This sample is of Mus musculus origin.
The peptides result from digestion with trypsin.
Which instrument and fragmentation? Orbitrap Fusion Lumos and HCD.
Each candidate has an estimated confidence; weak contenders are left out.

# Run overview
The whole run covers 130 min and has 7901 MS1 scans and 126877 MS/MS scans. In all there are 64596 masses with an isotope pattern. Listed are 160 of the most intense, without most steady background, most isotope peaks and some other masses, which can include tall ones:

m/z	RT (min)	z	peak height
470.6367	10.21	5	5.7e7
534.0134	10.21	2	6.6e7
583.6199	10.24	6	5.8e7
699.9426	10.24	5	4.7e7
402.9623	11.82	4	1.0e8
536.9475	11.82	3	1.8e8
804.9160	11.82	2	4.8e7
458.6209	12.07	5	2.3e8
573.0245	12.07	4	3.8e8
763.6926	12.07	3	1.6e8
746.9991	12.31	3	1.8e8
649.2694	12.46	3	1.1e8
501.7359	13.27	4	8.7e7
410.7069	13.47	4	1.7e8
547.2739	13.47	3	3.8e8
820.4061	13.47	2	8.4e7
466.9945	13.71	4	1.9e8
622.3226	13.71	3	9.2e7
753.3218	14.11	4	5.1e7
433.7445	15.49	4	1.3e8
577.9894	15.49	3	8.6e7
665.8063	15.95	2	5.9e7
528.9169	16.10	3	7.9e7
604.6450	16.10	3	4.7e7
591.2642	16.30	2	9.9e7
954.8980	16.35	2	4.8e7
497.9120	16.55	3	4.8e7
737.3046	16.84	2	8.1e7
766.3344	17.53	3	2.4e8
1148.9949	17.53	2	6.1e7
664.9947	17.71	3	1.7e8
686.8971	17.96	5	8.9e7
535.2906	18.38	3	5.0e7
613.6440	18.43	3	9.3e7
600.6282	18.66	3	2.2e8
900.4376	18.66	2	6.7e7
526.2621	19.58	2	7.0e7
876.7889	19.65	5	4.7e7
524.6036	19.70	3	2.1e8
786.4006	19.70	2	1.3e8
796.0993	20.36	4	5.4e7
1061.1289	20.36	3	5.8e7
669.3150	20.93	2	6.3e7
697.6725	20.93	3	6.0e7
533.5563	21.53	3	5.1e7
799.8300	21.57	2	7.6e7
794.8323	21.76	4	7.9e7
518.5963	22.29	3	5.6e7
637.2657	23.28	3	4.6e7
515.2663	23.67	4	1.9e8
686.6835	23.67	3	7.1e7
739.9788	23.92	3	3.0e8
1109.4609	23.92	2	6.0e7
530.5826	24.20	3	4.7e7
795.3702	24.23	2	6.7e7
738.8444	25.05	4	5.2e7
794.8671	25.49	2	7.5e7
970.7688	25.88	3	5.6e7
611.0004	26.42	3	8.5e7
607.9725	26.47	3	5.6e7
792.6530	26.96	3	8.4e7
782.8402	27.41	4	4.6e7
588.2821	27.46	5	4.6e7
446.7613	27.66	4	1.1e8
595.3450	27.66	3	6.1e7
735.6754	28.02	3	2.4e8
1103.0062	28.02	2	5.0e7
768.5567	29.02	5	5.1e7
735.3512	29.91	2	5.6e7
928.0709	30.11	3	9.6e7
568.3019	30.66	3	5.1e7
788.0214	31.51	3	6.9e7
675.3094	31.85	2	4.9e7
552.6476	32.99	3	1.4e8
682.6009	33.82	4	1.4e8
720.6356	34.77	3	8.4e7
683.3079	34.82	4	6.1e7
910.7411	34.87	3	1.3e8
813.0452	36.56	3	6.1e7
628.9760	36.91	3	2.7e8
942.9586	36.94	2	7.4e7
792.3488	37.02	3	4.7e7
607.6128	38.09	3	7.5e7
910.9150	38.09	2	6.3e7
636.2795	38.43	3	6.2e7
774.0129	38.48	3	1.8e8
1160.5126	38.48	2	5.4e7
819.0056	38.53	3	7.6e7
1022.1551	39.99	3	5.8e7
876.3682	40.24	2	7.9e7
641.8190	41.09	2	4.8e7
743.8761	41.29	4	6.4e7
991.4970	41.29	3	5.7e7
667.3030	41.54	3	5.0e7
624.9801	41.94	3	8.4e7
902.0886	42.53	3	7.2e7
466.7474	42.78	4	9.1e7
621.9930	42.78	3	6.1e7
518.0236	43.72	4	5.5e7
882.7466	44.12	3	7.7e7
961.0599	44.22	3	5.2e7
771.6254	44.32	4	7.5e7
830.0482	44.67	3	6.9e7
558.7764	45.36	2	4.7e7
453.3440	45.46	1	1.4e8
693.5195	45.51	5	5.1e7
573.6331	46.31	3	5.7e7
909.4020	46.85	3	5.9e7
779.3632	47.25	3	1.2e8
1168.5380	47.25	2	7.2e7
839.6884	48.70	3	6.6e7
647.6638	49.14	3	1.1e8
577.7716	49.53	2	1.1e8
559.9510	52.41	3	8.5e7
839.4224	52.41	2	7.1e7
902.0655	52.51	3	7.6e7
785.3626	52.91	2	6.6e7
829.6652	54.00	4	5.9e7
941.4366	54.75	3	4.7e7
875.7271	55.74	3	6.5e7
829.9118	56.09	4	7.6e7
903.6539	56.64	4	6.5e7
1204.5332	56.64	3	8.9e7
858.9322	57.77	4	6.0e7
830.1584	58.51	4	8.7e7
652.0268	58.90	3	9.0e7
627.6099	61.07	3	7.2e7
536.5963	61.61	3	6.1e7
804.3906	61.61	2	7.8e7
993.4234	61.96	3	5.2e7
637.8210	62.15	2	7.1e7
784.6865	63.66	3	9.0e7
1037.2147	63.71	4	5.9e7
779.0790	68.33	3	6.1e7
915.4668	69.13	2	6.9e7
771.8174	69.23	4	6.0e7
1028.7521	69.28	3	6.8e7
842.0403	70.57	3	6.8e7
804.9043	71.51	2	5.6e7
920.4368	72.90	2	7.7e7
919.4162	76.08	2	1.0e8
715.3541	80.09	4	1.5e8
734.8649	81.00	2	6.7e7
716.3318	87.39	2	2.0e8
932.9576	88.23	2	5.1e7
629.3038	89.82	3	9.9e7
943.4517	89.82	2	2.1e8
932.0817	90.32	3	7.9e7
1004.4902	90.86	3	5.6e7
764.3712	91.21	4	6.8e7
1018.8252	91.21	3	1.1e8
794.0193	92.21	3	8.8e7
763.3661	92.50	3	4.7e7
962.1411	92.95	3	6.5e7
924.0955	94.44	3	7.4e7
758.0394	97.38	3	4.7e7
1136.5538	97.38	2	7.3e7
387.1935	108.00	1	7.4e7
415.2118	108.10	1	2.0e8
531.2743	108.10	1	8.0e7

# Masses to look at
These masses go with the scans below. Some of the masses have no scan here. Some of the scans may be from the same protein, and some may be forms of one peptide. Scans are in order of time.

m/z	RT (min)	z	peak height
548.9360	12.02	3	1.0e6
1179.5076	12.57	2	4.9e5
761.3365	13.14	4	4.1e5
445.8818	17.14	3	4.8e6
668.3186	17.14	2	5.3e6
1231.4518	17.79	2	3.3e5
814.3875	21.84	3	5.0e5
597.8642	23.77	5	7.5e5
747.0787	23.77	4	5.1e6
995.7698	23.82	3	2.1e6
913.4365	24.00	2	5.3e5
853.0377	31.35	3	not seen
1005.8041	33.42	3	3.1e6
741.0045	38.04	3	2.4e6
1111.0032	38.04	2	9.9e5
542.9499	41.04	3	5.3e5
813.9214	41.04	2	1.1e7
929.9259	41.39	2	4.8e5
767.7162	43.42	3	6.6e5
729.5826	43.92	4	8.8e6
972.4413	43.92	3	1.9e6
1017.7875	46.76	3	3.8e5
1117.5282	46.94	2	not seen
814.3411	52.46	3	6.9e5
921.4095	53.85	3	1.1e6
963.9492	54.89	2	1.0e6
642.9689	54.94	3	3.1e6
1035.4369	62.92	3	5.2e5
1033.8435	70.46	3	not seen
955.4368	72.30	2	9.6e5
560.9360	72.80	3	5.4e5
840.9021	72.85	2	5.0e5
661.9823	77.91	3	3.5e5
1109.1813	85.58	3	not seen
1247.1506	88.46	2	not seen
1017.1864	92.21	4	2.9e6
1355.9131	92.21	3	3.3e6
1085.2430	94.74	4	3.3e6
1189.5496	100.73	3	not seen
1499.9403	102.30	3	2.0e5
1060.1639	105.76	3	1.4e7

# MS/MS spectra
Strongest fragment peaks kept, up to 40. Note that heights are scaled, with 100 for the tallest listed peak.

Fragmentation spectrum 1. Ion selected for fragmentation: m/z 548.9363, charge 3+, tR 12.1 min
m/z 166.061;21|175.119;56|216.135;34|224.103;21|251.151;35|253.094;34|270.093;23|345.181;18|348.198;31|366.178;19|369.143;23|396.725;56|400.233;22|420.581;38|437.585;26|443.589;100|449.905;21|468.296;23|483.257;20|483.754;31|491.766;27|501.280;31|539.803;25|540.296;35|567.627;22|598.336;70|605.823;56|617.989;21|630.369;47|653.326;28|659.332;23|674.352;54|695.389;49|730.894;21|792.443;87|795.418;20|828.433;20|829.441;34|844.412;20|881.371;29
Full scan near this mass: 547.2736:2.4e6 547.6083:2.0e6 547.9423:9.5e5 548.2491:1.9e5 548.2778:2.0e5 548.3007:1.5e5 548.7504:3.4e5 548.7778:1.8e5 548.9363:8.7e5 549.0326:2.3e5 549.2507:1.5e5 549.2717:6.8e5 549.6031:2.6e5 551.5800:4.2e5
Assignments: 792.443 (y7), 598.336 (y5), 396.725 (y7^2+), 175.119 (y1), 695.389 (y6), 630.369 (y12^2+), 420.581 (y12^3+), 348.198 (y6^2+), 501.280 (y4), 468.296 (PGGKK internal), 400.233 (y3)
Peptide matches:
1. MSS[+79.9663]PGGKKPPPTPQR | 75%
2. MS[+79.9663]SPGGKKPPPTPQR | 20%
Source protein: Ras association (RalGDS/AF-6) and pleckstrin homology domains 1 (Raph1, F2Z3U3)

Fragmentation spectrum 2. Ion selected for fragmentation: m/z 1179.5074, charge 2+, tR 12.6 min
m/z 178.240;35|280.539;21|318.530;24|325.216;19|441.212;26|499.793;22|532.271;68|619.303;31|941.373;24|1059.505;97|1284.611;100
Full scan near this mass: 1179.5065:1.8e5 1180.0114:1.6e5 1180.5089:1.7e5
Assignments: 1284.611 (y12), 1059.505 (y10), 532.271 (y5), 619.303 (y6), 441.212 (QPQS internal)
Peptide matches:
1. DGGGENTDEAQPQPQSQSPSSNK | 60%
Source protein: Serine/threonine-protein phosphatase 2A 56 kDa regulatory subunit (Ppp2r5d, Q7TNL5), if the peptide is right

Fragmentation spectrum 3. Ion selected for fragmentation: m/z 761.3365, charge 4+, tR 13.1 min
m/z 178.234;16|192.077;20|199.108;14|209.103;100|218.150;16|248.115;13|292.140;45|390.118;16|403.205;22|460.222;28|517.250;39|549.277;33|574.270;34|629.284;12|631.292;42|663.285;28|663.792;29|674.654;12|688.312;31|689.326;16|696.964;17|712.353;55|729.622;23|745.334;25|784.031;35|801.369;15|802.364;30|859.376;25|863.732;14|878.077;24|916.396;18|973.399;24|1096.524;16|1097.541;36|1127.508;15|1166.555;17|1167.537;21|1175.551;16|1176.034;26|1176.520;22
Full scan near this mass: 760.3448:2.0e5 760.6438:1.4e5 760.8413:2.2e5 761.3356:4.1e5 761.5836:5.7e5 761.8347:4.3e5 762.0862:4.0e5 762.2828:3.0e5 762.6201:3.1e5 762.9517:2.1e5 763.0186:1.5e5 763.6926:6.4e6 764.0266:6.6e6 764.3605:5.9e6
Assignments: 209.103 (b2), 292.140 (b3-98), 631.292 (y9), 517.250 (y7), 574.270 (y8), 688.312 (y10), 460.222 (y6), 859.376 (y13), 745.334 (y11), 403.205 (y5), 916.396 (y14), 390.118 (b3), 199.108 (PT internal)
Peptide matches:
1. AHT[+79.9663]PTPGIYMGRPTHSGGGGGGGGGGGGGGGGGGGR | 85%
Source protein: Transformer-2 protein homolog alpha (Tra2a, Q6PFR5)

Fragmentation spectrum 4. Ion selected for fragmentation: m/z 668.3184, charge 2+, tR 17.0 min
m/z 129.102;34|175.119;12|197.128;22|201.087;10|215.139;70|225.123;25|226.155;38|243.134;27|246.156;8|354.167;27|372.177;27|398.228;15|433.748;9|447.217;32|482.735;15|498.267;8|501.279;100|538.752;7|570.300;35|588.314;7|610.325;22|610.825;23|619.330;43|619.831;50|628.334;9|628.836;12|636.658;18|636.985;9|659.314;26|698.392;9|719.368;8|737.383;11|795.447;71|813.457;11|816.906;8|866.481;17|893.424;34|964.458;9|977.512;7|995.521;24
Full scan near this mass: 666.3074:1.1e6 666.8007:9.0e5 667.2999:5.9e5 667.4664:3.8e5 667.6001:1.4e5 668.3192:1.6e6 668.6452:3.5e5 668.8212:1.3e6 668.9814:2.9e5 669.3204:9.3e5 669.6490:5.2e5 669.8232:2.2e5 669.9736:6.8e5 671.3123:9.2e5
Assignments: 501.279 (y5), 795.447 (y8-98), 215.139 (a2), 619.831 (parent-98^2+ isotope), 619.330 (parent-98^2+), 226.155 (PK internal), 570.300 (y6-98), 893.424 (y8), 447.217 (y8^2+), 354.167 (b3-18), 372.177 (b3), 243.134 (b2), 659.314 (parent-18^2+), 225.123 (b2-18), 995.521 (y10-98), 866.481 (y9-98), 482.735 (y9^2+), 398.228 (y8-98^2+), 175.119 (y1), 737.383 (b7-98), 201.087 (EA internal), 698.392 (y7-98), 433.748 (y9-98^2+), 964.458 (y9), 246.156 (y2), 498.267 (y10-98^2+)
Peptide matches:
1. EIEAPKS[+79.9663]PGTAR | 99%
Source protein: Synaptojanin-1 (Synj1, Q8CHC4)

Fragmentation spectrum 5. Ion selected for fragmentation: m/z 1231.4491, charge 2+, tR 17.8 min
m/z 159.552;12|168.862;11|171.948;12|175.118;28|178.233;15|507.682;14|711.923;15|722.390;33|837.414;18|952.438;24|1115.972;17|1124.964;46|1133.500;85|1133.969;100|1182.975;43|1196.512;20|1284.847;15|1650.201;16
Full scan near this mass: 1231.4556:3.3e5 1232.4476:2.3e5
Assignments: 722.390 (y5), 175.118 (y1), 952.438 (y7), 1196.512 (y9), 837.414 (y6)
Peptide matches:
1. KS[+79.9663]LDS[+79.9663]DESEDEDDDYQQKR | 35%
2. KSLDS[+79.9663]DES[+79.9663]EDEDDDYQQKR | 30%
3. KS[+79.9663]LDSDES[+79.9663]EDEDDDYQQKR | 25%
Source protein: 28 kDa heat- and acid-stable phosphoprotein (Pdap1, Q3UHX2)

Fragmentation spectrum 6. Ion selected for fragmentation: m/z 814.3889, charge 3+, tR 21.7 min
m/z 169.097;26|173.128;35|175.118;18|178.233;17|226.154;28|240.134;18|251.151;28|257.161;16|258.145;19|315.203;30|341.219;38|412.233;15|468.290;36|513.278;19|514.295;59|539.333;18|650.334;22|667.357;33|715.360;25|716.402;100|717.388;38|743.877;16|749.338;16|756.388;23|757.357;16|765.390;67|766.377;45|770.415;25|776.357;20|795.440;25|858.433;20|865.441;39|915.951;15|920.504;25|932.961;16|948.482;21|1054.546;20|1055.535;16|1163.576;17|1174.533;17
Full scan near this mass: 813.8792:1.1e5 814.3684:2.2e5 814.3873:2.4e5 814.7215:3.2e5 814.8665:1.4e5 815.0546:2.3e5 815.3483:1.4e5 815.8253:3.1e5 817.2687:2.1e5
Assignments: 514.295 (y5), 667.357 (b7), 169.097 (b2), 650.334 (b7-17), 948.482 (b10), 858.433 (y8), 1054.546 (y10), 258.145 (y2-17), 513.278 (b5), 240.134 (PAA internal), 1163.576 (b12), 257.161 (y2-18), 412.233 (b4), 915.951 (y19-98^2+)
Peptide matches:
1. APSRTPGPPSSQGS[+79.9663]PVDTQPAAQK | 90%
Source protein: Synaptojanin-1 (Synj1, Q8CHC4)

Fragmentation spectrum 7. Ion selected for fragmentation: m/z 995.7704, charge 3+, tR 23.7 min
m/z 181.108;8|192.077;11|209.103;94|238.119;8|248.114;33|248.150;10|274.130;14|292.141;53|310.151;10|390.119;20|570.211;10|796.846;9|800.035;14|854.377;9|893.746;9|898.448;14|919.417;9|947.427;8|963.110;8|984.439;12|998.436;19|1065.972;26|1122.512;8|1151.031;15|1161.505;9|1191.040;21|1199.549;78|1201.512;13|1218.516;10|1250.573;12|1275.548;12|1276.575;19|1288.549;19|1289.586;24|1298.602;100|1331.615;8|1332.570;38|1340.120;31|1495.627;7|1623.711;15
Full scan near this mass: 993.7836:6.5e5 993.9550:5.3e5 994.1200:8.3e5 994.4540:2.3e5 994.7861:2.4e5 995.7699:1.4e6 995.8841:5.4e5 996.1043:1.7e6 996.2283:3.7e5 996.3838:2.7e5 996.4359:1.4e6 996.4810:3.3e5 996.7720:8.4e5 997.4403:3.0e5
Assignments: 1298.602 (y32^2+), 209.103 (b2), 1199.549 (y30^2+), 292.141 (b3-98), 1340.120 (y33-98^2+), 1065.972 (y27^2+), 1289.586 (y32-18^2+), 1191.040 (y30-17^2+), 390.119 (b3), 998.436 (b20-17^2+), 1288.549 (y20), 1151.031 (y29^2+), 1623.711 (y23), 1201.512 (y19), 984.439 (y26^2+), 570.211 (b5-18), 181.108 (a2), 1122.512 (y28^2+), 963.110 (parent-98^3+)
Peptide matches:
1. AHT[+79.9663]PTPGIYMGRPTHSGGGGGGGGGGGGGGGGGGR | 85%
Source protein: a variant or close relative of Transformer-2 protein homolog alpha (Tra2a, Q6PFR5)

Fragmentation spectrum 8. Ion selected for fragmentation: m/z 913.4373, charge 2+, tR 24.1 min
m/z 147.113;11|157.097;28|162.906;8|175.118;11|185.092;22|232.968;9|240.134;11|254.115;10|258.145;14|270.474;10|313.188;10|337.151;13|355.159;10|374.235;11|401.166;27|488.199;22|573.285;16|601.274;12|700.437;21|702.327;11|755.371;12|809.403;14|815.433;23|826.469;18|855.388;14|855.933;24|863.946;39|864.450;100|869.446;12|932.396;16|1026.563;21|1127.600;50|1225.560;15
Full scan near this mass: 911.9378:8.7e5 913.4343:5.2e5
Assignments: 864.450 (parent-98^2+), 1127.600 (y11-98), 157.097 (a2), 401.166 (PSTD internal), 185.092 (b2), 488.199 (b5), 1026.563 (y10-98), 700.437 (y6), 826.469 (y8-98), 573.285 (a6), 1225.560 (y11), 258.145 (y2-17), 755.371 (b8-18), 601.274 (b6), 147.113 (y1), 374.235 (y3), 702.327 (b7), 355.159 (b4-18), 254.115 (b3-18)
Peptide matches:
1. SPSTDITAEGS[+79.9663]PTKVQK | 98%
Source protein: Potassium voltage-gated channel subfamily KQT member 5 (Kcnq5, Q9JK45)

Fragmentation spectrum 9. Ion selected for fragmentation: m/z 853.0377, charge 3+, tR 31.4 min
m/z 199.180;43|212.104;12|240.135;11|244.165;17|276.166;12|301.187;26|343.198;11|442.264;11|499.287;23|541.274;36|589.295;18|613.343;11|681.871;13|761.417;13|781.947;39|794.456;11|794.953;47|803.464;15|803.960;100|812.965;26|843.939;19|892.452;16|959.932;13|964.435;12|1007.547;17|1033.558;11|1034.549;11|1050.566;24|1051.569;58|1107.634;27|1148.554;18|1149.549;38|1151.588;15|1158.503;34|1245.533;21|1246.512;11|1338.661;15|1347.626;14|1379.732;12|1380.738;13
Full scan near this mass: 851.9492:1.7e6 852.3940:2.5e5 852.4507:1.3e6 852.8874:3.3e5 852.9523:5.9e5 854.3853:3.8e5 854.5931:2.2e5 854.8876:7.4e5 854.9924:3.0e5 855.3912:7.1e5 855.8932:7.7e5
Assignments: 541.274 (b5-98), 1158.503 (y10), 1245.533 (y11), 589.295 (y5), 959.932 (y17^2+), 276.166 (y2)
Peptide matches:
1. S[+79.9663]RDLSPPDNHLSPQNDDSPETR | 50%
2. SRDLS[+79.9663]PPDNHLSPQNDDSPETR | 40%
Source protein: E3 ubiquitin-protein ligase TRIM37 (Trim37, Q6PCX9)

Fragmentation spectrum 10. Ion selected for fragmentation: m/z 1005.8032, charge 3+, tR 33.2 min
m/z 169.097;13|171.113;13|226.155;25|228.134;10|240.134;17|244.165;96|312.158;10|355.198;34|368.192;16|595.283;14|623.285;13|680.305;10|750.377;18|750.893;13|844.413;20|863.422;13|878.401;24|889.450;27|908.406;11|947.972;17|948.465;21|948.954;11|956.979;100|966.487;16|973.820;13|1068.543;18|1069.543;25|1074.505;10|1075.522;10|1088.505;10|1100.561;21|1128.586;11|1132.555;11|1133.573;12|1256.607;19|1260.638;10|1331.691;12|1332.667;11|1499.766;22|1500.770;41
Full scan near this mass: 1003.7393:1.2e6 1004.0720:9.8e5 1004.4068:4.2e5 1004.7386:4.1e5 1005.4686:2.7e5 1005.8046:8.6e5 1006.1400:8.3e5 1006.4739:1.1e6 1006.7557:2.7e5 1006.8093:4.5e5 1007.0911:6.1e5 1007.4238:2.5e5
Assignments: 244.165 (y2), 355.198 (y3-18), 889.450 (y8), 226.155 (y2-18), 878.401 (b10-98), 1499.766 (y14), 750.377 (y14^2+), 240.134 (PAA internal), 368.192 (QPAA internal), 171.113 (a2), 1331.691 (y12), 1260.638 (y11), 228.134 (a3), 1074.505 (b12-98)
Peptide matches:
1. TPGPPSSQGS[+79.9663]PVDTQPAAQKDSSQTLEPK | 45%
2. T[+79.9663]PGPPSSQGSPVDTQPAAQKDSSQTLEPK | 25%
3. TPGPPSS[+79.9663]QGSPVDTQPAAQKDSSQTLEPK | 10%
4. TPGPPS[+79.9663]SQGSPVDTQPAAQKDSSQTLEPK | 5%
Source protein: Synaptojanin-1 (Synj1, Q8CHC4)

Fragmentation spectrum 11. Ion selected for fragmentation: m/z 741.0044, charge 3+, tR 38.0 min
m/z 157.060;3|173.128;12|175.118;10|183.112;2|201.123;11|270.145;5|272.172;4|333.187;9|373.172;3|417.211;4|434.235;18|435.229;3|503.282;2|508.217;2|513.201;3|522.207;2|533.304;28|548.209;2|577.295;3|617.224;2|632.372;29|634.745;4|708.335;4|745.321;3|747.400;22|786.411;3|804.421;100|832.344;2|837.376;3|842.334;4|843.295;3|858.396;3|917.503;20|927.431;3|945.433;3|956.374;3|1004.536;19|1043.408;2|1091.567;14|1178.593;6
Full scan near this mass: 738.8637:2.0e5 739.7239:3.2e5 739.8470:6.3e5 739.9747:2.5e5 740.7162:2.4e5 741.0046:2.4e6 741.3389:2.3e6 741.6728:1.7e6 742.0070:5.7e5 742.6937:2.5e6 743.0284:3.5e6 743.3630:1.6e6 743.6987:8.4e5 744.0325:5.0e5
Assignments: 804.421 (y8), 632.372 (y6), 533.304 (y5), 747.400 (y7), 917.503 (y9), 1004.536 (y10), 434.235 (y4), 1091.567 (y11), 173.128 (a2), 201.123 (b2), 175.118 (y1), 333.187 (y3), 1178.593 (y12), 270.145 (b3-18), 842.334 (b8), 417.211 (y4-17), 956.374 (b9), 513.201 (b10-18^2+), 858.396 (b9-98), 945.433 (b10-98), 373.172 (SLGD internal), 786.411 (y8-18), 522.207 (b10^2+), 1043.408 (b10), 183.112 (b2-18), 503.282 (b5)
Peptide matches:
1. LSSSKS[+79.9663]GDNSSSSLGDVVTGTR | 70%
2. LSS[+79.9663]SKSGDNSSSSLGDVVTGTR | 20%
3. LSSS[+79.9663]KSGDNSSSSLGDVVTGTR | 5%
Source protein: Voltage-dependent L-type calcium channel subunit beta-1 (Cacnb1, Q8R3Z5)

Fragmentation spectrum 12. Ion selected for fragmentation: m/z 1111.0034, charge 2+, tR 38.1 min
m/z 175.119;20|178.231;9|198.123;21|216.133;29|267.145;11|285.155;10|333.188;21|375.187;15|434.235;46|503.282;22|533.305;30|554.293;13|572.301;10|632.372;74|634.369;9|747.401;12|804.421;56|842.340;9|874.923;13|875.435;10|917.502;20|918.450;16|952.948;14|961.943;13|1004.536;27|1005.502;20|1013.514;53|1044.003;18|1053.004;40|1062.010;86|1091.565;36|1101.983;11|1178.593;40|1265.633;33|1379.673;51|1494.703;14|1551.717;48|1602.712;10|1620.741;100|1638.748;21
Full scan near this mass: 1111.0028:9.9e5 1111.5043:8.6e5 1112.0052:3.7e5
Assignments: 1620.741 (y17-98), 1062.010 (parent-98^2+), 632.372 (y6), 804.421 (y8), 1379.673 (y14), 1551.717 (y16), 434.235 (y4), 1178.593 (y12), 1091.565 (y11), 1265.633 (y13), 533.305 (y5), 216.133 (SK internal), 1004.536 (y10), 503.282 (b5), 198.123 (SK-18 internal), 333.188 (y3), 175.119 (y1), 917.502 (y9), 375.187 (b4), 1494.703 (y15), 874.923 (y18-98^2+), 747.401 (y7), 572.301 (b6-98)
Peptide matches:
1. LSSSKS[+79.9663]GDNSSSSLGDVVTGTR | 98%
Source protein: Voltage-dependent L-type calcium channel subunit beta-1 (Cacnb1, Q8R3Z5)

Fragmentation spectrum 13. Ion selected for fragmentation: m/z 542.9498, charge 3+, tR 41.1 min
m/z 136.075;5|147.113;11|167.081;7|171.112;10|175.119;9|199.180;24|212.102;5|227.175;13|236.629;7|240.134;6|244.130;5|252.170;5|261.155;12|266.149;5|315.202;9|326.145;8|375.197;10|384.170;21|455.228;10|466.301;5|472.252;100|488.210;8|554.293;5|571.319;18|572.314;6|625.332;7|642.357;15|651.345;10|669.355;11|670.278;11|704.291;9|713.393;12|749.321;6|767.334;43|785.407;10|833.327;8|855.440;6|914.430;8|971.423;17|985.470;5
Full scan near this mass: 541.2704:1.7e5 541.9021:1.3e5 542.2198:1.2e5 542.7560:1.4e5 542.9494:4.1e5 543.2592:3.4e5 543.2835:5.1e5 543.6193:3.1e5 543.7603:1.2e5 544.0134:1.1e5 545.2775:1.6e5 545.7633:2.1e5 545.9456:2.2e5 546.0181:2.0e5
Assignments: 472.252 (y4), 199.180 (a2), 571.319 (y5), 642.357 (y6), 227.175 (b2), 261.155 (y2), 713.393 (y7), 147.113 (y1), 171.112 (VA internal), 455.228 (y4-17), 785.407 (b8), 375.197 (y3), 326.145 (PNN internal), 625.332 (y6-17), 236.629 (y4^2+), 554.293 (y5-17), 466.301 (b5-18), 244.130 (y2-17), 212.102 (PN internal)
Peptide matches:
1. LIASVADDEAAVPNNK | 99%
Source protein: L-lactate dehydrogenase B chain (Ldhb, P16125)

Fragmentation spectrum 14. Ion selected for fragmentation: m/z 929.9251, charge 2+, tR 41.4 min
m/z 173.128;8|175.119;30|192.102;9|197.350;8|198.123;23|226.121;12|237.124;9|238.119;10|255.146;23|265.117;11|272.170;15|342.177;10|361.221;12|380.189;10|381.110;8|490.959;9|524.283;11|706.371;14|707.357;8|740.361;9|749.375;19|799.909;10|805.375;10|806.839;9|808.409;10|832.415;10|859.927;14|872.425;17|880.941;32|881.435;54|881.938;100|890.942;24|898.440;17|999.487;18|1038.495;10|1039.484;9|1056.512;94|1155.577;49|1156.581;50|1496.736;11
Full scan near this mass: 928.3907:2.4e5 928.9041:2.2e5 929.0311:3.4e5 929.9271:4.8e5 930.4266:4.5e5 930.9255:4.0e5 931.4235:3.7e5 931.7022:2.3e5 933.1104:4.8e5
Assignments: 1056.512 (y9), 1156.581 (y10 isotope), 1155.577 (y10), 880.941 (parent-98^2+), 175.119 (y1), 999.487 (y8), 898.440 (y7), 361.221 (y3), 524.283 (y4), 265.117 (b2), 1496.736 (y14-98), 1038.495 (y9-18), 1039.484 (y9-17), 237.124 (a2)
Peptide matches:
1. YTS[+79.9663]GSKVGTC[+57.0215]TLYSVR | 75%
2. YTSGS[+79.9663]KVGTC[+57.0215]TLYSVR | 20%
Source protein: Phospholipase D2 (Pld2, P97813)

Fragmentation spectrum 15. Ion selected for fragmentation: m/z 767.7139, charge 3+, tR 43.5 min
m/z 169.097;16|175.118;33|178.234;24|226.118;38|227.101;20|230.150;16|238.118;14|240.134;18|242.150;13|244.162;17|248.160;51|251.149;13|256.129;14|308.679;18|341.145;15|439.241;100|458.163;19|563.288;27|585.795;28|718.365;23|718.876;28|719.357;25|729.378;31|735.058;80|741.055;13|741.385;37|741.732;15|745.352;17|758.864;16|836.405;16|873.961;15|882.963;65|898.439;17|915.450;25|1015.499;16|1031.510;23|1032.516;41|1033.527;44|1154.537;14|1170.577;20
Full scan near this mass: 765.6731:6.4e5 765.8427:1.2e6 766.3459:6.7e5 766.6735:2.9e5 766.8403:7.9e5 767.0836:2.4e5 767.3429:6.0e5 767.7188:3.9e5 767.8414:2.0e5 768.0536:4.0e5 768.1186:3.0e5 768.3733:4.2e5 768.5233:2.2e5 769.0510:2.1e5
Assignments: 439.241 (b4-98), 735.058 (parent-98^3+), 882.963 (y17^2+), 175.118 (y1), 729.378 (y14^2+), 585.795 (y11^2+), 915.450 (y8), 1170.577 (y11), 308.679 (y5^2+), 898.439 (y8-17), 244.162 (y4^2+), 169.097 (PA internal), 873.961 (y17-18^2+), 256.129 (PAS internal), 238.118 (PAS-18 internal)
Peptide matches:
1. RAQT[+79.9663]PPISSLPASPSDEVGRR | 90%
Source protein: HECT-type E3 ubiquitin transferase (Herc1, E9PZP8)

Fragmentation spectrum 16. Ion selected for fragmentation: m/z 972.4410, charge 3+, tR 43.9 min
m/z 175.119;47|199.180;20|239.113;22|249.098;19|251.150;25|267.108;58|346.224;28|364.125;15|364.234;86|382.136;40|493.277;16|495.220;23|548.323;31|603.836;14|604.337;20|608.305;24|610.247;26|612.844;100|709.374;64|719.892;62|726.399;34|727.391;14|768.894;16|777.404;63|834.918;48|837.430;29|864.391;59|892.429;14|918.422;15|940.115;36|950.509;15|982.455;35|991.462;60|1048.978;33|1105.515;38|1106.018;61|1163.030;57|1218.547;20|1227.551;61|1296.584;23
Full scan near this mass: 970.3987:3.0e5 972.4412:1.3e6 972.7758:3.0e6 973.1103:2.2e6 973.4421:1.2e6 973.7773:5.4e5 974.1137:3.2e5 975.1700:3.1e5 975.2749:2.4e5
Assignments: 612.844 (y10^2+), 364.234 (b3), 709.374 (y6-17), 777.404 (y13^2+), 719.892 (y12^2+), 1227.551 (y21-98^2+), 1106.018 (y19-98^2+ isotope), 991.462 (y17-98^2+), 267.108 (HE internal), 1163.030 (y20-98^2+), 834.918 (y14^2+), 175.119 (y1), 382.136 (HED internal), 1105.515 (y19-98^2+), 726.399 (y6), 1048.978 (y18-98^2+), 548.323 (y9^2+), 837.430 (y7-17), 346.224 (b3-18), 251.150 (LH internal), 608.305 (b5), 495.220 (LHED internal), 239.113 (HE-28 internal), 199.180 (a2), 604.337 (y10-18^2+ isotope), 249.098 (HE-18 internal), 493.277 (b4), 768.894 (y13-17^2+), 364.125 (HED-18 internal), 950.509 (y8-17), 603.836 (y10-18^2+), 892.429 (y15^2+)
Peptide matches:
1. LLHEDLDES[+79.9663]DDDVDEKLQPSPNRR | 99%
Source protein: Arf-GAP with SH3 domain, ANK repeat and PH domain-containing protein 2 (Asap2, Q7SIG6)

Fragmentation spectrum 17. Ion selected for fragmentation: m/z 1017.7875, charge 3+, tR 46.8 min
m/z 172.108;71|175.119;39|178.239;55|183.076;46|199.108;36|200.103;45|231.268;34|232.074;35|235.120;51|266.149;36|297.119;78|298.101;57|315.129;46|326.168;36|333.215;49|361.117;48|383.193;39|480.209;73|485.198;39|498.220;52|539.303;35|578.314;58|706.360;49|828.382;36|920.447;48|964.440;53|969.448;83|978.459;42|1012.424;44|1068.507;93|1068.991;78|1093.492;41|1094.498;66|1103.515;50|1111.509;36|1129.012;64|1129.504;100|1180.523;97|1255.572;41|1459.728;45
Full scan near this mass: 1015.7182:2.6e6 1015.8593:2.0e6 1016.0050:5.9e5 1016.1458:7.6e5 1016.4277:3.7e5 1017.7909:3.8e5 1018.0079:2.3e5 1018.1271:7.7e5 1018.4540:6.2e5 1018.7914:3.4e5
Assignments: 1180.523 (y11), 1068.507 (y19^2+), 297.119 (b3-18), 172.108 (a2), 578.314 (y6), 298.101 (b3-17), 964.440 (y9), 498.220 (b5-17), 333.215 (y3), 706.360 (y7), 315.129 (b3), 183.076 (b2-17), 200.103 (b2), 1093.492 (y10), 326.168 (PVE internal)
Peptide matches:
1. QADLSFSS[+79.9663]PVEMKNEKSEEEQSSASVK | 70%
2. QADLSFS[+79.9663]SPVEMKNEKSEEEQSSASVK | 20%
Source protein: Heterogeneous nuclear ribonucleoproteins C1/C2 (Hnrnpc, Q9Z204)

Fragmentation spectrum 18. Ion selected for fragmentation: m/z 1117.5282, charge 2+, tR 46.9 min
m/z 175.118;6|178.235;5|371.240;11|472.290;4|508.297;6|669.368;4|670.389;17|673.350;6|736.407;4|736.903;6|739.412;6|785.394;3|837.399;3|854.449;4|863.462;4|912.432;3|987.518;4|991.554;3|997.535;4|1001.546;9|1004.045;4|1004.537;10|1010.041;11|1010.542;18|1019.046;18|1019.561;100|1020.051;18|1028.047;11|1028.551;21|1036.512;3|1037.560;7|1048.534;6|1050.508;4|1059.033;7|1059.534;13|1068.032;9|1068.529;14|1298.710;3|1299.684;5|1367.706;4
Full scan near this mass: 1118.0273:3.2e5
Assignments: 670.389 (y6), 1068.529 (parent-98^2+ isotope), 371.240 (y3), 1068.032 (parent-98^2+), 739.412 (y7-98), 736.903 (y14-98^2+ isotope), 1048.534 (y10-98), 175.118 (y1), 736.407 (y14-98^2+), 854.449 (y8-98), 472.290 (y4), 837.399 (y7), 785.394 (y14^2+)
Peptide matches:
1. GVGVPSS[+79.9663]PVRAPPDS[+79.9663]PTTPVR picked at isotope +1 | 75%
2. GVGVPS[+79.9663]SPVRAPPDS[+79.9663]PTTPVR picked at isotope +1 | 10%
Source protein: Tau-tubulin kinase 1 (Ttbk1, Q6PCN3)

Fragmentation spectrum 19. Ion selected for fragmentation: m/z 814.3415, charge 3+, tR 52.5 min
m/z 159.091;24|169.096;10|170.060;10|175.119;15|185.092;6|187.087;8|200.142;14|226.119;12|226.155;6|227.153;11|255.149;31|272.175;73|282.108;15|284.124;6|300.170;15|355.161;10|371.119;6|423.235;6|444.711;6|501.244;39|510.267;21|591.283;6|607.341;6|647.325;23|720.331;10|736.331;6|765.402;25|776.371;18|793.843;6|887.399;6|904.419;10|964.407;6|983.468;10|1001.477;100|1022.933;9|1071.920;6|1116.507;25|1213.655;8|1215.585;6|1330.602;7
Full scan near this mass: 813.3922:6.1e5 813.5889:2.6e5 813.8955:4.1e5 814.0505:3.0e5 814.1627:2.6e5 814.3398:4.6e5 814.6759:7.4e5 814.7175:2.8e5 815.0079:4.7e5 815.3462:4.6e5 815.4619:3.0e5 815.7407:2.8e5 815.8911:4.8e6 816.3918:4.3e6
Assignments: 1001.477 (y8), 272.175 (a2), 501.244 (y8^2+), 1116.507 (y9), 159.091 (imm. W), 647.325 (y5), 510.267 (y4), 776.371 (y6), 300.170 (b2), 175.119 (y1), 226.119 (PQ internal), 355.161 (PQE internal), 904.419 (y7), 983.468 (y8-18), 1330.602 (y11), 1215.585 (y10), 423.235 (y3), 887.399 (y7-17)
Peptide matches:
1. WITDNQDS[+79.9663]ADVDPQEHSFTR | 50%
2. WIT[+79.9663]DNQDSADVDPQEHSFTR | 45%
Source protein: HECT-type E3 ubiquitin transferase (Herc1, E9PZP8)

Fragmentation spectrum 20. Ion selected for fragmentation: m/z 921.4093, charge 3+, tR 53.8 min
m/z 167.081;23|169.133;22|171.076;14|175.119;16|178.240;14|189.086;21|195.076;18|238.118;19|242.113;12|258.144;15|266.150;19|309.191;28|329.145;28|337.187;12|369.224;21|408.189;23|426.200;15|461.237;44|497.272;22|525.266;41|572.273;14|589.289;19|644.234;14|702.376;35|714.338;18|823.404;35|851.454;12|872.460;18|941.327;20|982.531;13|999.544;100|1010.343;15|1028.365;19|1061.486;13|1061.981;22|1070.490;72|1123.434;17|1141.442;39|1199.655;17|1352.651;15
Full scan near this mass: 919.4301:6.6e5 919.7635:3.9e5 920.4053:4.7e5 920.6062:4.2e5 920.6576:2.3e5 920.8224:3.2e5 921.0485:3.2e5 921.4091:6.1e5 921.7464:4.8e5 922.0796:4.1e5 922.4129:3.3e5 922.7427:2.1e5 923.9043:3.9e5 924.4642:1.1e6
Assignments: 999.544 (y9), 1070.490 (y18^2+), 461.237 (y4), 525.266 (b6-98), 702.376 (y6), 329.145 (b4-98), 1061.981 (y18-17^2+), 189.086 (b2), 589.289 (y5), 1199.655 (y11), 426.200 (b5-98), 258.144 (y2-18), 644.234 (PC[+57.0215]EEQ internal), 171.076 (b2-18), 1061.486 (y18-18^2+), 242.113 (b3-18)
Peptide matches:
1. STAS[+79.9663]PVPC[+57.0215]EEQC[+57.0215]HSLPTVLQGQEK | 85%
Source protein: Junction-mediating and -regulatory protein (Jmy, Q9QXM1)

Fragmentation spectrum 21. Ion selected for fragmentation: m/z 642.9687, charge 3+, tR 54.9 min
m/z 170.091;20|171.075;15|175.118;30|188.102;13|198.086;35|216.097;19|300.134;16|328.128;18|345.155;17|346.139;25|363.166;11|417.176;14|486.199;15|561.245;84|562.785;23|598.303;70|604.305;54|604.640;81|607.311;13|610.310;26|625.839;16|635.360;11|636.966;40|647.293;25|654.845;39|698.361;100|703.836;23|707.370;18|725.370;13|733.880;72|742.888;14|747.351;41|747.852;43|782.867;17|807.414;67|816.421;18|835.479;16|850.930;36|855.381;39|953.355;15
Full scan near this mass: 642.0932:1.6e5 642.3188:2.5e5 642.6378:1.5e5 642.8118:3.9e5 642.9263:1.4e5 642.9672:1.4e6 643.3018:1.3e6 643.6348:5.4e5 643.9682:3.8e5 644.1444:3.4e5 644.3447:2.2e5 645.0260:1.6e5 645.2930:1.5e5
Assignments: 698.361 (y12-98^2+), 561.245 (y4), 733.880 (y13-98^2+), 598.303 (y10-98^2+), 807.414 (y14-98^2+), 747.852 (y12^2+ isotope), 747.351 (y12^2+), 636.966 (parent-18^3+), 654.845 (y11-98^2+), 855.381 (y7-98), 850.930 (y15-98^2+), 198.086 (b2-18), 175.118 (y1), 610.310 (parent-98^3+), 346.139 (b3-17), 647.293 (y10^2+), 703.836 (y11^2+), 562.785 (y9-98^2+), 216.097 (b2), 782.867 (y13^2+), 345.155 (b3-18), 953.355 (y7), 417.176 (b4-17), 188.102 (a2), 363.166 (b3)
Peptide matches:
1. QSFASLALRPQS[+79.9663]PC[+57.0215]ER | 99%
Source protein: Ankyrin 3, epithelial (Ank3, S4R1S2)

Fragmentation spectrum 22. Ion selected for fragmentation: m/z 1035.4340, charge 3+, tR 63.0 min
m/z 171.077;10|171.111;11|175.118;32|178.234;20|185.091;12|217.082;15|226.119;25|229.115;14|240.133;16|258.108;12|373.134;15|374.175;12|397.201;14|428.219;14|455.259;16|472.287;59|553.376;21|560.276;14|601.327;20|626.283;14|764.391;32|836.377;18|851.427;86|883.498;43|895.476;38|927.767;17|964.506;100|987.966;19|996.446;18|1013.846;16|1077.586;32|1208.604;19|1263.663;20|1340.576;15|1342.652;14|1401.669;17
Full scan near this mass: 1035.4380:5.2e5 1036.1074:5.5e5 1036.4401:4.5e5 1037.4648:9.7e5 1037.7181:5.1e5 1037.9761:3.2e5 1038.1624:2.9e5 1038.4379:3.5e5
Assignments: no assignments
Peptide matches: no peptide assigned

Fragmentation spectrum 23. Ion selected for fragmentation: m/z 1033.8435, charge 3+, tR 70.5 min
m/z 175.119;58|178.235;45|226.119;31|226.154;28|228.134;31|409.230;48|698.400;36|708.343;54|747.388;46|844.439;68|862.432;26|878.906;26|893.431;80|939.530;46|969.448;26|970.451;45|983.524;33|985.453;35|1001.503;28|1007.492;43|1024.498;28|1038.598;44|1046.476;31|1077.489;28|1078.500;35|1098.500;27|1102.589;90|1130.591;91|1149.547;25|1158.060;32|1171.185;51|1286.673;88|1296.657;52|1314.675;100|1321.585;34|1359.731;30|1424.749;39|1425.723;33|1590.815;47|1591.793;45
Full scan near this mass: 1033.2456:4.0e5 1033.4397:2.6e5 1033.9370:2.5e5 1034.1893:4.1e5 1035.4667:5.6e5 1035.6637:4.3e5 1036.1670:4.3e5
Assignments: 1314.675 (b12), 1130.591 (b10), 1102.589 (a10), 1286.673 (a12), 893.431 (y16^2+), 844.439 (y16-98^2+), 175.119 (y1), 1296.657 (b12-18), 1590.815 (y15-98), 747.388 (y14-98^2+), 939.530 (y8), 1038.598 (y9), 1424.749 (y13), 698.400 (y6), 985.453 (y18^2+), 983.524 (b9), 228.134 (VQ internal), 226.119 (PQ internal)
Peptide matches:
1. LRPQSVQSSFPSPPS[+79.9663]PSSDVQLTTLAHR | 85%
Source protein: Lipid droplet-regulating VLDL assembly factor AUP1 (Aup1, P70295)

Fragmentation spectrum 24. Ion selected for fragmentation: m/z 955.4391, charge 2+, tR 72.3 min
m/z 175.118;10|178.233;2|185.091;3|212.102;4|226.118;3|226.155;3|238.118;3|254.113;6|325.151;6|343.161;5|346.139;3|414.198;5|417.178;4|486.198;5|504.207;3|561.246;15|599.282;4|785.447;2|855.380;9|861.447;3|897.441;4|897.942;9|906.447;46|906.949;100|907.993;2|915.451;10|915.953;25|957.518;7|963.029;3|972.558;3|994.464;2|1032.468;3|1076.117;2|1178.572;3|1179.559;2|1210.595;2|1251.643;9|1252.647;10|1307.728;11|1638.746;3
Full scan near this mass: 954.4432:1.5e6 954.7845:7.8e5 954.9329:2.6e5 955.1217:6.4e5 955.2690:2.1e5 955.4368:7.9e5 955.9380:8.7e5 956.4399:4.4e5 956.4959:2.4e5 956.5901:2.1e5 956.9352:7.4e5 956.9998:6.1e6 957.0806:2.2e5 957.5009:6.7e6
Against scan 21, the neutral mass is about 17.02 Da lighter. Shared peaks include scan 21's y1 and y4. Moved by the same mass: that scan's b3 to 346.139.
Assignments: 906.447 (parent-98^2+), 561.246 (y4), 1252.647 (b12-98 isotope), 175.118 (y1), 855.380 (y7-98), 1251.643 (b12-98), 957.518 (b9), 486.198 (b5-18), 417.178 (b4), 599.282 (b6-18), 504.207 (b5), 346.139 (b3)
Peptide matches:
1. [-17.0265]-QSFASLALRPQS[+79.9663]PC[+57.0215]ER | 90%
Source protein: Ankyrin 3, epithelial (Ank3, S4R1S2)

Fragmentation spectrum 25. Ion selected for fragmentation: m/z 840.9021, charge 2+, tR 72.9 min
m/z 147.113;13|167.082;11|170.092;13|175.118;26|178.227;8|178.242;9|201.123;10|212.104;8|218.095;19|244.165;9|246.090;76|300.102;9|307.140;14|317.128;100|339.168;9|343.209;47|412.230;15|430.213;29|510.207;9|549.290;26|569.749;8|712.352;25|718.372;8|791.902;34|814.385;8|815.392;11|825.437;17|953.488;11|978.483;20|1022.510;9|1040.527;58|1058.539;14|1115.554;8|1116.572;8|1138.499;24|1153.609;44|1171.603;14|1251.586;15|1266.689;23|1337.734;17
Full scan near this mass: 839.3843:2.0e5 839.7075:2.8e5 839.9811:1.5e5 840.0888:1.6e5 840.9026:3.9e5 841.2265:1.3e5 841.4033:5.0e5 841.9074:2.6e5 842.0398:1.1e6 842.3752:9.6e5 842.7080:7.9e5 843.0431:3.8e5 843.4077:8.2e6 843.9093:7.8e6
Assignments: 317.128 (b3), 246.090 (b2), 1040.527 (y9-98), 343.209 (y3), 1153.609 (y10-98), 791.902 (parent-98^2+), 430.213 (b4), 175.118 (y1), 549.290 (y5-98), 712.352 (y6-98), 1138.499 (y9), 1266.689 (y11-98), 218.095 (a2), 825.437 (y7-98), 1337.734 (y12-98), 412.230 (y4-98), 1251.586 (y10), 1171.603 (b10), 953.488 (y8-98), 201.123 (LS internal), 300.102 (b3-17), 510.207 (y4), 569.749 (y9^2+)
Peptide matches:
1. NMALLSQLYHS[+79.9663]PAR | 99%
Source protein: ELAV-like protein 1 (Elavl1, P70372)

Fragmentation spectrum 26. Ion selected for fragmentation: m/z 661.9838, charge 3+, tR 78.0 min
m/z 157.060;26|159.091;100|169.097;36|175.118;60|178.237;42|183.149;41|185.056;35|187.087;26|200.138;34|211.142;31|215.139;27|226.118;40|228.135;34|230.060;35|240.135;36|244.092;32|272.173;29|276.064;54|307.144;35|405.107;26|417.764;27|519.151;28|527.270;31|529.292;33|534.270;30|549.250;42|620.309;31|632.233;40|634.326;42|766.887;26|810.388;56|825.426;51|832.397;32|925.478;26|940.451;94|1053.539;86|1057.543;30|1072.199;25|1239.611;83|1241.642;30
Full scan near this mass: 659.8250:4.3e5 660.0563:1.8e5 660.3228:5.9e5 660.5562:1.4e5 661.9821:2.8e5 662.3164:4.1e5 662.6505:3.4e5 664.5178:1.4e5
Assignments: 159.091 (imm. W), 940.451 (y7), 1053.539 (y8), 1239.611 (y9), 276.064 (b2), 825.426 (y6), 632.233 (b5), 307.144 (y2), 200.138 (NI-28 internal), 228.135 (NI internal), 244.092 (EN internal), 620.309 (y9^2+), 527.270 (y8^2+), 534.270 (y4), 519.151 (b4), 405.107 (b3)
Peptide matches:
1. C[+57.0215]DENILWLDYKNIC[+57.0215]K | 99%
Source protein: Pyruvate kinase PKM (Pkm, P52480)

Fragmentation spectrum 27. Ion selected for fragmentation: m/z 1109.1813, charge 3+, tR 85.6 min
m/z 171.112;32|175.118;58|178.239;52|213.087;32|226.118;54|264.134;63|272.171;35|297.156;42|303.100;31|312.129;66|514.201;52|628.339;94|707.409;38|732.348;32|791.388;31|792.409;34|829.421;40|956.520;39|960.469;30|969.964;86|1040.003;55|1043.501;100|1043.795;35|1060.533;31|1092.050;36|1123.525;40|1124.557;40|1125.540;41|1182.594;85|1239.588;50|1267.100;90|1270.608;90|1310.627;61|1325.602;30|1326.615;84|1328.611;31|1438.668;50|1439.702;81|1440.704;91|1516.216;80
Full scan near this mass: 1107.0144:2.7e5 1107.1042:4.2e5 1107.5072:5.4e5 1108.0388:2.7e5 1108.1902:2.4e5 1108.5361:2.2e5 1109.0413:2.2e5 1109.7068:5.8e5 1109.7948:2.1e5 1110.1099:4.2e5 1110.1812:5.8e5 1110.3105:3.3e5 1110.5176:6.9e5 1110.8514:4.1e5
Assignments: no assignments
Peptide matches: none found

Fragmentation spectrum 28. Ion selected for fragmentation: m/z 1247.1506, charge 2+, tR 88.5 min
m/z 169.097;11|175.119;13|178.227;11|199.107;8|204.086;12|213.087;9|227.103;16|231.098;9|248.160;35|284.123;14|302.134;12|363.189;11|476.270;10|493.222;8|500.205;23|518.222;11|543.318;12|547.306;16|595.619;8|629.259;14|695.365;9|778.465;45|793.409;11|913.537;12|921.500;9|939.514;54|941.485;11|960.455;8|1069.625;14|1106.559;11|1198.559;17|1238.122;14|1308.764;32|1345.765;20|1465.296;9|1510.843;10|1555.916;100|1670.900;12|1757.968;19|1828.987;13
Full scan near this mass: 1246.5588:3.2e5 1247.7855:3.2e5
Assignments: 1555.916 (y14), 778.465 (y14^2+), 248.160 (y2), 500.205 (b5-18), 1345.765 (y12), 1757.968 (y16), 547.306 (y5), 284.123 (b3-18), 1069.625 (y10), 1238.122 (parent-18^2+), 1828.987 (y17), 913.537 (y9), 302.134 (b3), 363.189 (y3), 476.270 (y4), 213.087 (DP internal), 231.098 (TE internal)
Peptide matches:
1. EATESFASDPILYRPVAVALDTK | 98%
Source protein: Pyruvate kinase PKM (Pkm, P52480)

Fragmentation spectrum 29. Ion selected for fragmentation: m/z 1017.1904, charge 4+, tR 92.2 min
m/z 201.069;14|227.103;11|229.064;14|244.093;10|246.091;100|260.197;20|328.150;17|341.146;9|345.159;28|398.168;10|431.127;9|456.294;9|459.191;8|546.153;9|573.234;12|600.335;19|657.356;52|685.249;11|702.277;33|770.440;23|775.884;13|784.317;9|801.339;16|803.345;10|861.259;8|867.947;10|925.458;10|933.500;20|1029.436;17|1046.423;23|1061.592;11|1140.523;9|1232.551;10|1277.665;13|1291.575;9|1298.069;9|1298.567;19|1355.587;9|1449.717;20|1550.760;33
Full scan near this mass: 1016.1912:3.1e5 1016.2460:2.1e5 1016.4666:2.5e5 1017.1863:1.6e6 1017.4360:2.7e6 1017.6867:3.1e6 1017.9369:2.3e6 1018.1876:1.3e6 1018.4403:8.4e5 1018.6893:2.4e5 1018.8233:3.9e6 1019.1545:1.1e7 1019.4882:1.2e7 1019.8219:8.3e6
Assignments: 246.091 (b2), 657.356 (y6), 1550.760 (y14), 702.277 (PETMNE internal), 345.159 (b3), 770.440 (y7), 1046.423 (b9), 1449.717 (y13), 933.500 (y8), 260.197 (y2), 1298.567 (y24-98^2+ isotope), 600.335 (y5), 328.150 (PET internal), 229.064 (b2-17), 1277.665 (y11), 775.884 (y14^2+), 573.234 (PETMN internal), 227.103 (PE internal), 1061.592 (y9), 1232.551 (y23-98^2+), 803.345 (b7), 398.168 (GPQD internal), 244.093 (NE internal), 925.458 (y17^2+), 867.947 (y16^2+), 1140.523 (y21^2+), 1298.069 (y24-98^2+), 1355.587 (b12-18), 341.146 (PQD internal), 459.191 (PETM internal)
Peptide matches:
1. MNVPETMNEVLDMS[+79.9663]DDEGEDAITGDTDKYLGPQDLK | 99%
Source protein: Ankyrin 3, epithelial (Ank3, S4R1S2)

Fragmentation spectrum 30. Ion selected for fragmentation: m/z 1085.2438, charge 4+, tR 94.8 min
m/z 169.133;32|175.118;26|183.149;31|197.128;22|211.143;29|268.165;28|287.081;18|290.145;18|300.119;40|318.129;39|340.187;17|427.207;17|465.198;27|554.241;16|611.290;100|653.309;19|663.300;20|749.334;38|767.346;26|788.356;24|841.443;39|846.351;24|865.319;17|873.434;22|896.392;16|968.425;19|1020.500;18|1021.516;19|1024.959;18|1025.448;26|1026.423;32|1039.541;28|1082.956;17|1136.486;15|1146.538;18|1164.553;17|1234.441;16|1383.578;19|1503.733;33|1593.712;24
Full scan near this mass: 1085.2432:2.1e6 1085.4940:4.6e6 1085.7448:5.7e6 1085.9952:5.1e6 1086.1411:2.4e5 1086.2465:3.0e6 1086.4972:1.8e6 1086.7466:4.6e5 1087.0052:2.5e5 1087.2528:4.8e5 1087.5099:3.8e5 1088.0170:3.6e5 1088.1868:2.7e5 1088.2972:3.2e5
Assignments: 611.290 (y5), 300.119 (b3-18), 318.129 (b3), 1503.733 (b14), 1026.423 (y18^2+), 169.133 (PV-28 internal), 183.149 (PL-28 internal), 211.143 (PL internal), 268.165 (GPL internal), 465.198 (b4), 175.118 (y1), 767.346 (y7-98), 1593.712 (y14-98), 846.351 (y14^2+), 197.128 (PV internal), 873.434 (b8), 663.300 (b6), 1383.578 (y12-98), 1146.538 (b11-18), 1020.500 (b9), 290.145 (y2), 1164.553 (b11), 427.207 (y3), 865.319 (y7), 340.187 (PLE internal), 1082.956 (y19^2+), 1234.441 (y10-17), 896.392 (y8-98)
Peptide matches:
1. TSEFPTPLFSGPLEPVAC[+57.0215]GSVISEGSPLTEQEESS[+79.9663]PSHDR | 75%
2. TSEFPTPLFSGPLEPVAC[+57.0215]GSVISEGSPLTEQEES[+79.9663]SPSHDR | 10%
Source protein: SRSF protein kinase 2 (Srpk2, O54781)

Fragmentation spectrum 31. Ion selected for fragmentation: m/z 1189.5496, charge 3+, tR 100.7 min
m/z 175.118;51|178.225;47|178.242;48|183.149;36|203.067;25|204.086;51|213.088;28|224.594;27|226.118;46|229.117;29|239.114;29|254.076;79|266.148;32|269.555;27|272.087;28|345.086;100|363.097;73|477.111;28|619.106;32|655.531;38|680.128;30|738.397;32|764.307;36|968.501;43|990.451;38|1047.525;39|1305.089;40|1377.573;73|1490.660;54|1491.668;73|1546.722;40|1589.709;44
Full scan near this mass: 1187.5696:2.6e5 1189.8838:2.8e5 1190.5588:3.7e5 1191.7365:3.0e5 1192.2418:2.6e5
Assignments: 345.086 (b3-18), 1491.668 (y12 isotope), 1377.573 (y11), 363.097 (b3), 1490.660 (y12), 175.118 (y1), 1589.709 (y13), 1305.089 (y22^2+), 990.451 (y7), 203.067 (b2)
Peptide matches:
1. DSC[+57.0215]LPSQGLSFSYGDILHVINASDDEWWQAR | 90%
Source protein: Disks large homolog 3 (Dlg3, P70175)

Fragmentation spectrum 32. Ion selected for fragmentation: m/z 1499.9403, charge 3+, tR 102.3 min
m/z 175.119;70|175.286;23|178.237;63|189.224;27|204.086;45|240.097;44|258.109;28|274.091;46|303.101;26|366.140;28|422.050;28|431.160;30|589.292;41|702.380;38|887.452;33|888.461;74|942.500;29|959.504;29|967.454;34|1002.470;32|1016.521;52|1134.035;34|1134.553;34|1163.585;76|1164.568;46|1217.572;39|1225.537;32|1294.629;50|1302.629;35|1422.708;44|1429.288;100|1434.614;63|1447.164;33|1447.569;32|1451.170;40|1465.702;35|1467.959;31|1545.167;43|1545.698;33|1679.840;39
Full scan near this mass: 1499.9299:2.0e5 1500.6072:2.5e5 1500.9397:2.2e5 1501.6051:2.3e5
Assignments: 1163.585 (y10), 888.461 (y7), 175.119 (y1), 1016.521 (y9), 1294.629 (y11), 240.097 (GAE-18 internal), 1422.708 (y12), 589.292 (y5), 702.380 (y6), 431.160 (b3), 959.504 (y8), 258.109 (GAE internal), 303.101 (b2)
Peptide matches:
1. [+42.0106]-MEQLS[+79.9663]DEEIDHGAEEDS[+79.9663]DKEDQDLDKMFGAWLGELDR | 90%
Source protein: Ras association (RalGDS/AF-6) and pleckstrin homology domains 1 (Raph1, F2Z3U3)

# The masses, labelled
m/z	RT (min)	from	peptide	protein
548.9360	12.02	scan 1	MSS[+79.9663]PGGKKPPPTPQR (site uncertain)	Raph1
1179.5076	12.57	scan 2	DGGGENTDEAQPQPQSQSPSSNK (uncertain)	Ppp2r5d, if the peptide is right
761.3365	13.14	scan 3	AHT[+79.9663]PTPGIYMGRPTHSGGGGGGGGGGGGGGGGGGGR	Tra2a
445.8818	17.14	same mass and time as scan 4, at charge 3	EIEAPKS[+79.9663]PGTAR	Synj1
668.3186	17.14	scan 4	EIEAPKS[+79.9663]PGTAR	Synj1
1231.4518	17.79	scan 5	KS[+79.9663]LDS[+79.9663]DESEDEDDDYQQKR (site uncertain)	Pdap1
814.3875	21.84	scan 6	APSRTPGPPSSQGS[+79.9663]PVDTQPAAQK	Synj1
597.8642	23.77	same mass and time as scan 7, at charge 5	AHT[+79.9663]PTPGIYMGRPTHSGGGGGGGGGGGGGGGGGGR	a variant or close relative of Tra2a
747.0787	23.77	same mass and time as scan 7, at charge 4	AHT[+79.9663]PTPGIYMGRPTHSGGGGGGGGGGGGGGGGGGR	a variant or close relative of Tra2a
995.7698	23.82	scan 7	AHT[+79.9663]PTPGIYMGRPTHSGGGGGGGGGGGGGGGGGGR	a variant or close relative of Tra2a
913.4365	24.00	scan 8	SPSTDITAEGS[+79.9663]PTKVQK	Kcnq5
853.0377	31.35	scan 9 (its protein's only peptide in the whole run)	S[+79.9663]RDLSPPDNHLSPQNDDSPETR (site uncertain)	Trim37 (rests on one peptide)
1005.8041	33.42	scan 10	TPGPPSSQGS[+79.9663]PVDTQPAAQKDSSQTLEPK (site uncertain)	Synj1
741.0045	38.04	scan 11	LSSSKS[+79.9663]GDNSSSSLGDVVTGTR (site uncertain)	Cacnb1
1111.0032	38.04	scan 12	LSSSKS[+79.9663]GDNSSSSLGDVVTGTR	Cacnb1
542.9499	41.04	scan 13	LIASVADDEAAVPNNK	Ldhb
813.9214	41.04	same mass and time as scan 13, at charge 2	LIASVADDEAAVPNNK	Ldhb
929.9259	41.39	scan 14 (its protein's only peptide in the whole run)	YTS[+79.9663]GSKVGTC[+57.0215]TLYSVR (site uncertain)	Pld2 (rests on one peptide)
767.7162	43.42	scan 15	RAQT[+79.9663]PPISSLPASPSDEVGRR	Herc1
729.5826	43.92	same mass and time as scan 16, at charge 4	LLHEDLDES[+79.9663]DDDVDEKLQPSPNRR	Asap2
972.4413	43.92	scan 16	LLHEDLDES[+79.9663]DDDVDEKLQPSPNRR	Asap2
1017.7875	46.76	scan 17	QADLSFSS[+79.9663]PVEMKNEKSEEEQSSASVK (site uncertain)	Hnrnpc
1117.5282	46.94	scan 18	GVGVPSS[+79.9663]PVRAPPDS[+79.9663]PTTPVR picked at isotope +1 (site uncertain)	Ttbk1
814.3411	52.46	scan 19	WITDNQDS[+79.9663]ADVDPQEHSFTR (site uncertain)	Herc1
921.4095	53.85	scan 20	STAS[+79.9663]PVPC[+57.0215]EEQC[+57.0215]HSLPTVLQGQEK	Jmy
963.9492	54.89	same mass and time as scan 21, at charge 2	QSFASLALRPQS[+79.9663]PC[+57.0215]ER	Ank3
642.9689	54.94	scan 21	QSFASLALRPQS[+79.9663]PC[+57.0215]ER	Ank3
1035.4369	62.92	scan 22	no label	-
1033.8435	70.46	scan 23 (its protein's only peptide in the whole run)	LRPQSVQSSFPSPPS[+79.9663]PSSDVQLTTLAHR	Aup1 (rests on one peptide)
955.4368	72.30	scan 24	[-17.0265]-QSFASLALRPQS[+79.9663]PC[+57.0215]ER	Ank3
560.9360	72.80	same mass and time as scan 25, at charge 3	NMALLSQLYHS[+79.9663]PAR	Elavl1
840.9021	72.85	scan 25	NMALLSQLYHS[+79.9663]PAR	Elavl1
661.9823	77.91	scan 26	C[+57.0215]DENILWLDYKNIC[+57.0215]K	Pkm
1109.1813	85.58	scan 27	no label	-
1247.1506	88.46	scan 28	EATESFASDPILYRPVAVALDTK	Pkm
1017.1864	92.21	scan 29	MNVPETMNEVLDMS[+79.9663]DDEGEDAITGDTDKYLGPQDLK	Ank3
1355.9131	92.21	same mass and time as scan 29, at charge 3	MNVPETMNEVLDMS[+79.9663]DDEGEDAITGDTDKYLGPQDLK	Ank3
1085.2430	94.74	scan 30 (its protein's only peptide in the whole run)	TSEFPTPLFSGPLEPVAC[+57.0215]GSVISEGSPLTEQEESS[+79.9663]PSHDR (site uncertain)	Srpk2 (rests on one peptide)
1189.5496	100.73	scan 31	DSC[+57.0215]LPSQGLSFSYGDILHVINASDDEWWQAR	Dlg3
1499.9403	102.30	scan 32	[+42.0106]-MEQLS[+79.9663]DEEIDHGAEEDS[+79.9663]DKEDQDLDKMFGAWLGELDR	Raph1
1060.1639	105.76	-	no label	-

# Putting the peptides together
- Scans 1 and 32: 2 peptides of Ras association (RalGDS/AF-6) and pleckstrin homology domains 1 (Raph1, F2Z3U3). These scans cover residues 1-37 and 978-992 of its 1266 residues.
- Scans 3 and 7: 2 peptides of Transformer-2 protein homolog alpha (Tra2a, Q6PFR5) or of its close relatives.
- Scans 4, 6 and 10: 3 peptides of Synaptojanin-1 (Synj1, Q8CHC4). These scans cover residues 1071-1103 and 1154-1165 of its 1574 residues.
- Scans 15 and 19: 2 peptides of HECT-type E3 ubiquitin transferase (Herc1, E9PZP8). These scans cover residues 1326-1345 and 2696-2716 of its 4859 residues.
- Scans 21, 24 and 29: 2 peptides of Ankyrin 3, epithelial (Ank3, S4R1S2). These scans cover residues 817-852 and 1410-1425 of its 1807 residues.
- Scans 26 and 28: 2 peptides of Pyruvate kinase PKM (Pkm, P52480). These scans cover residues 93-115 and 152-166 of its 531 residues.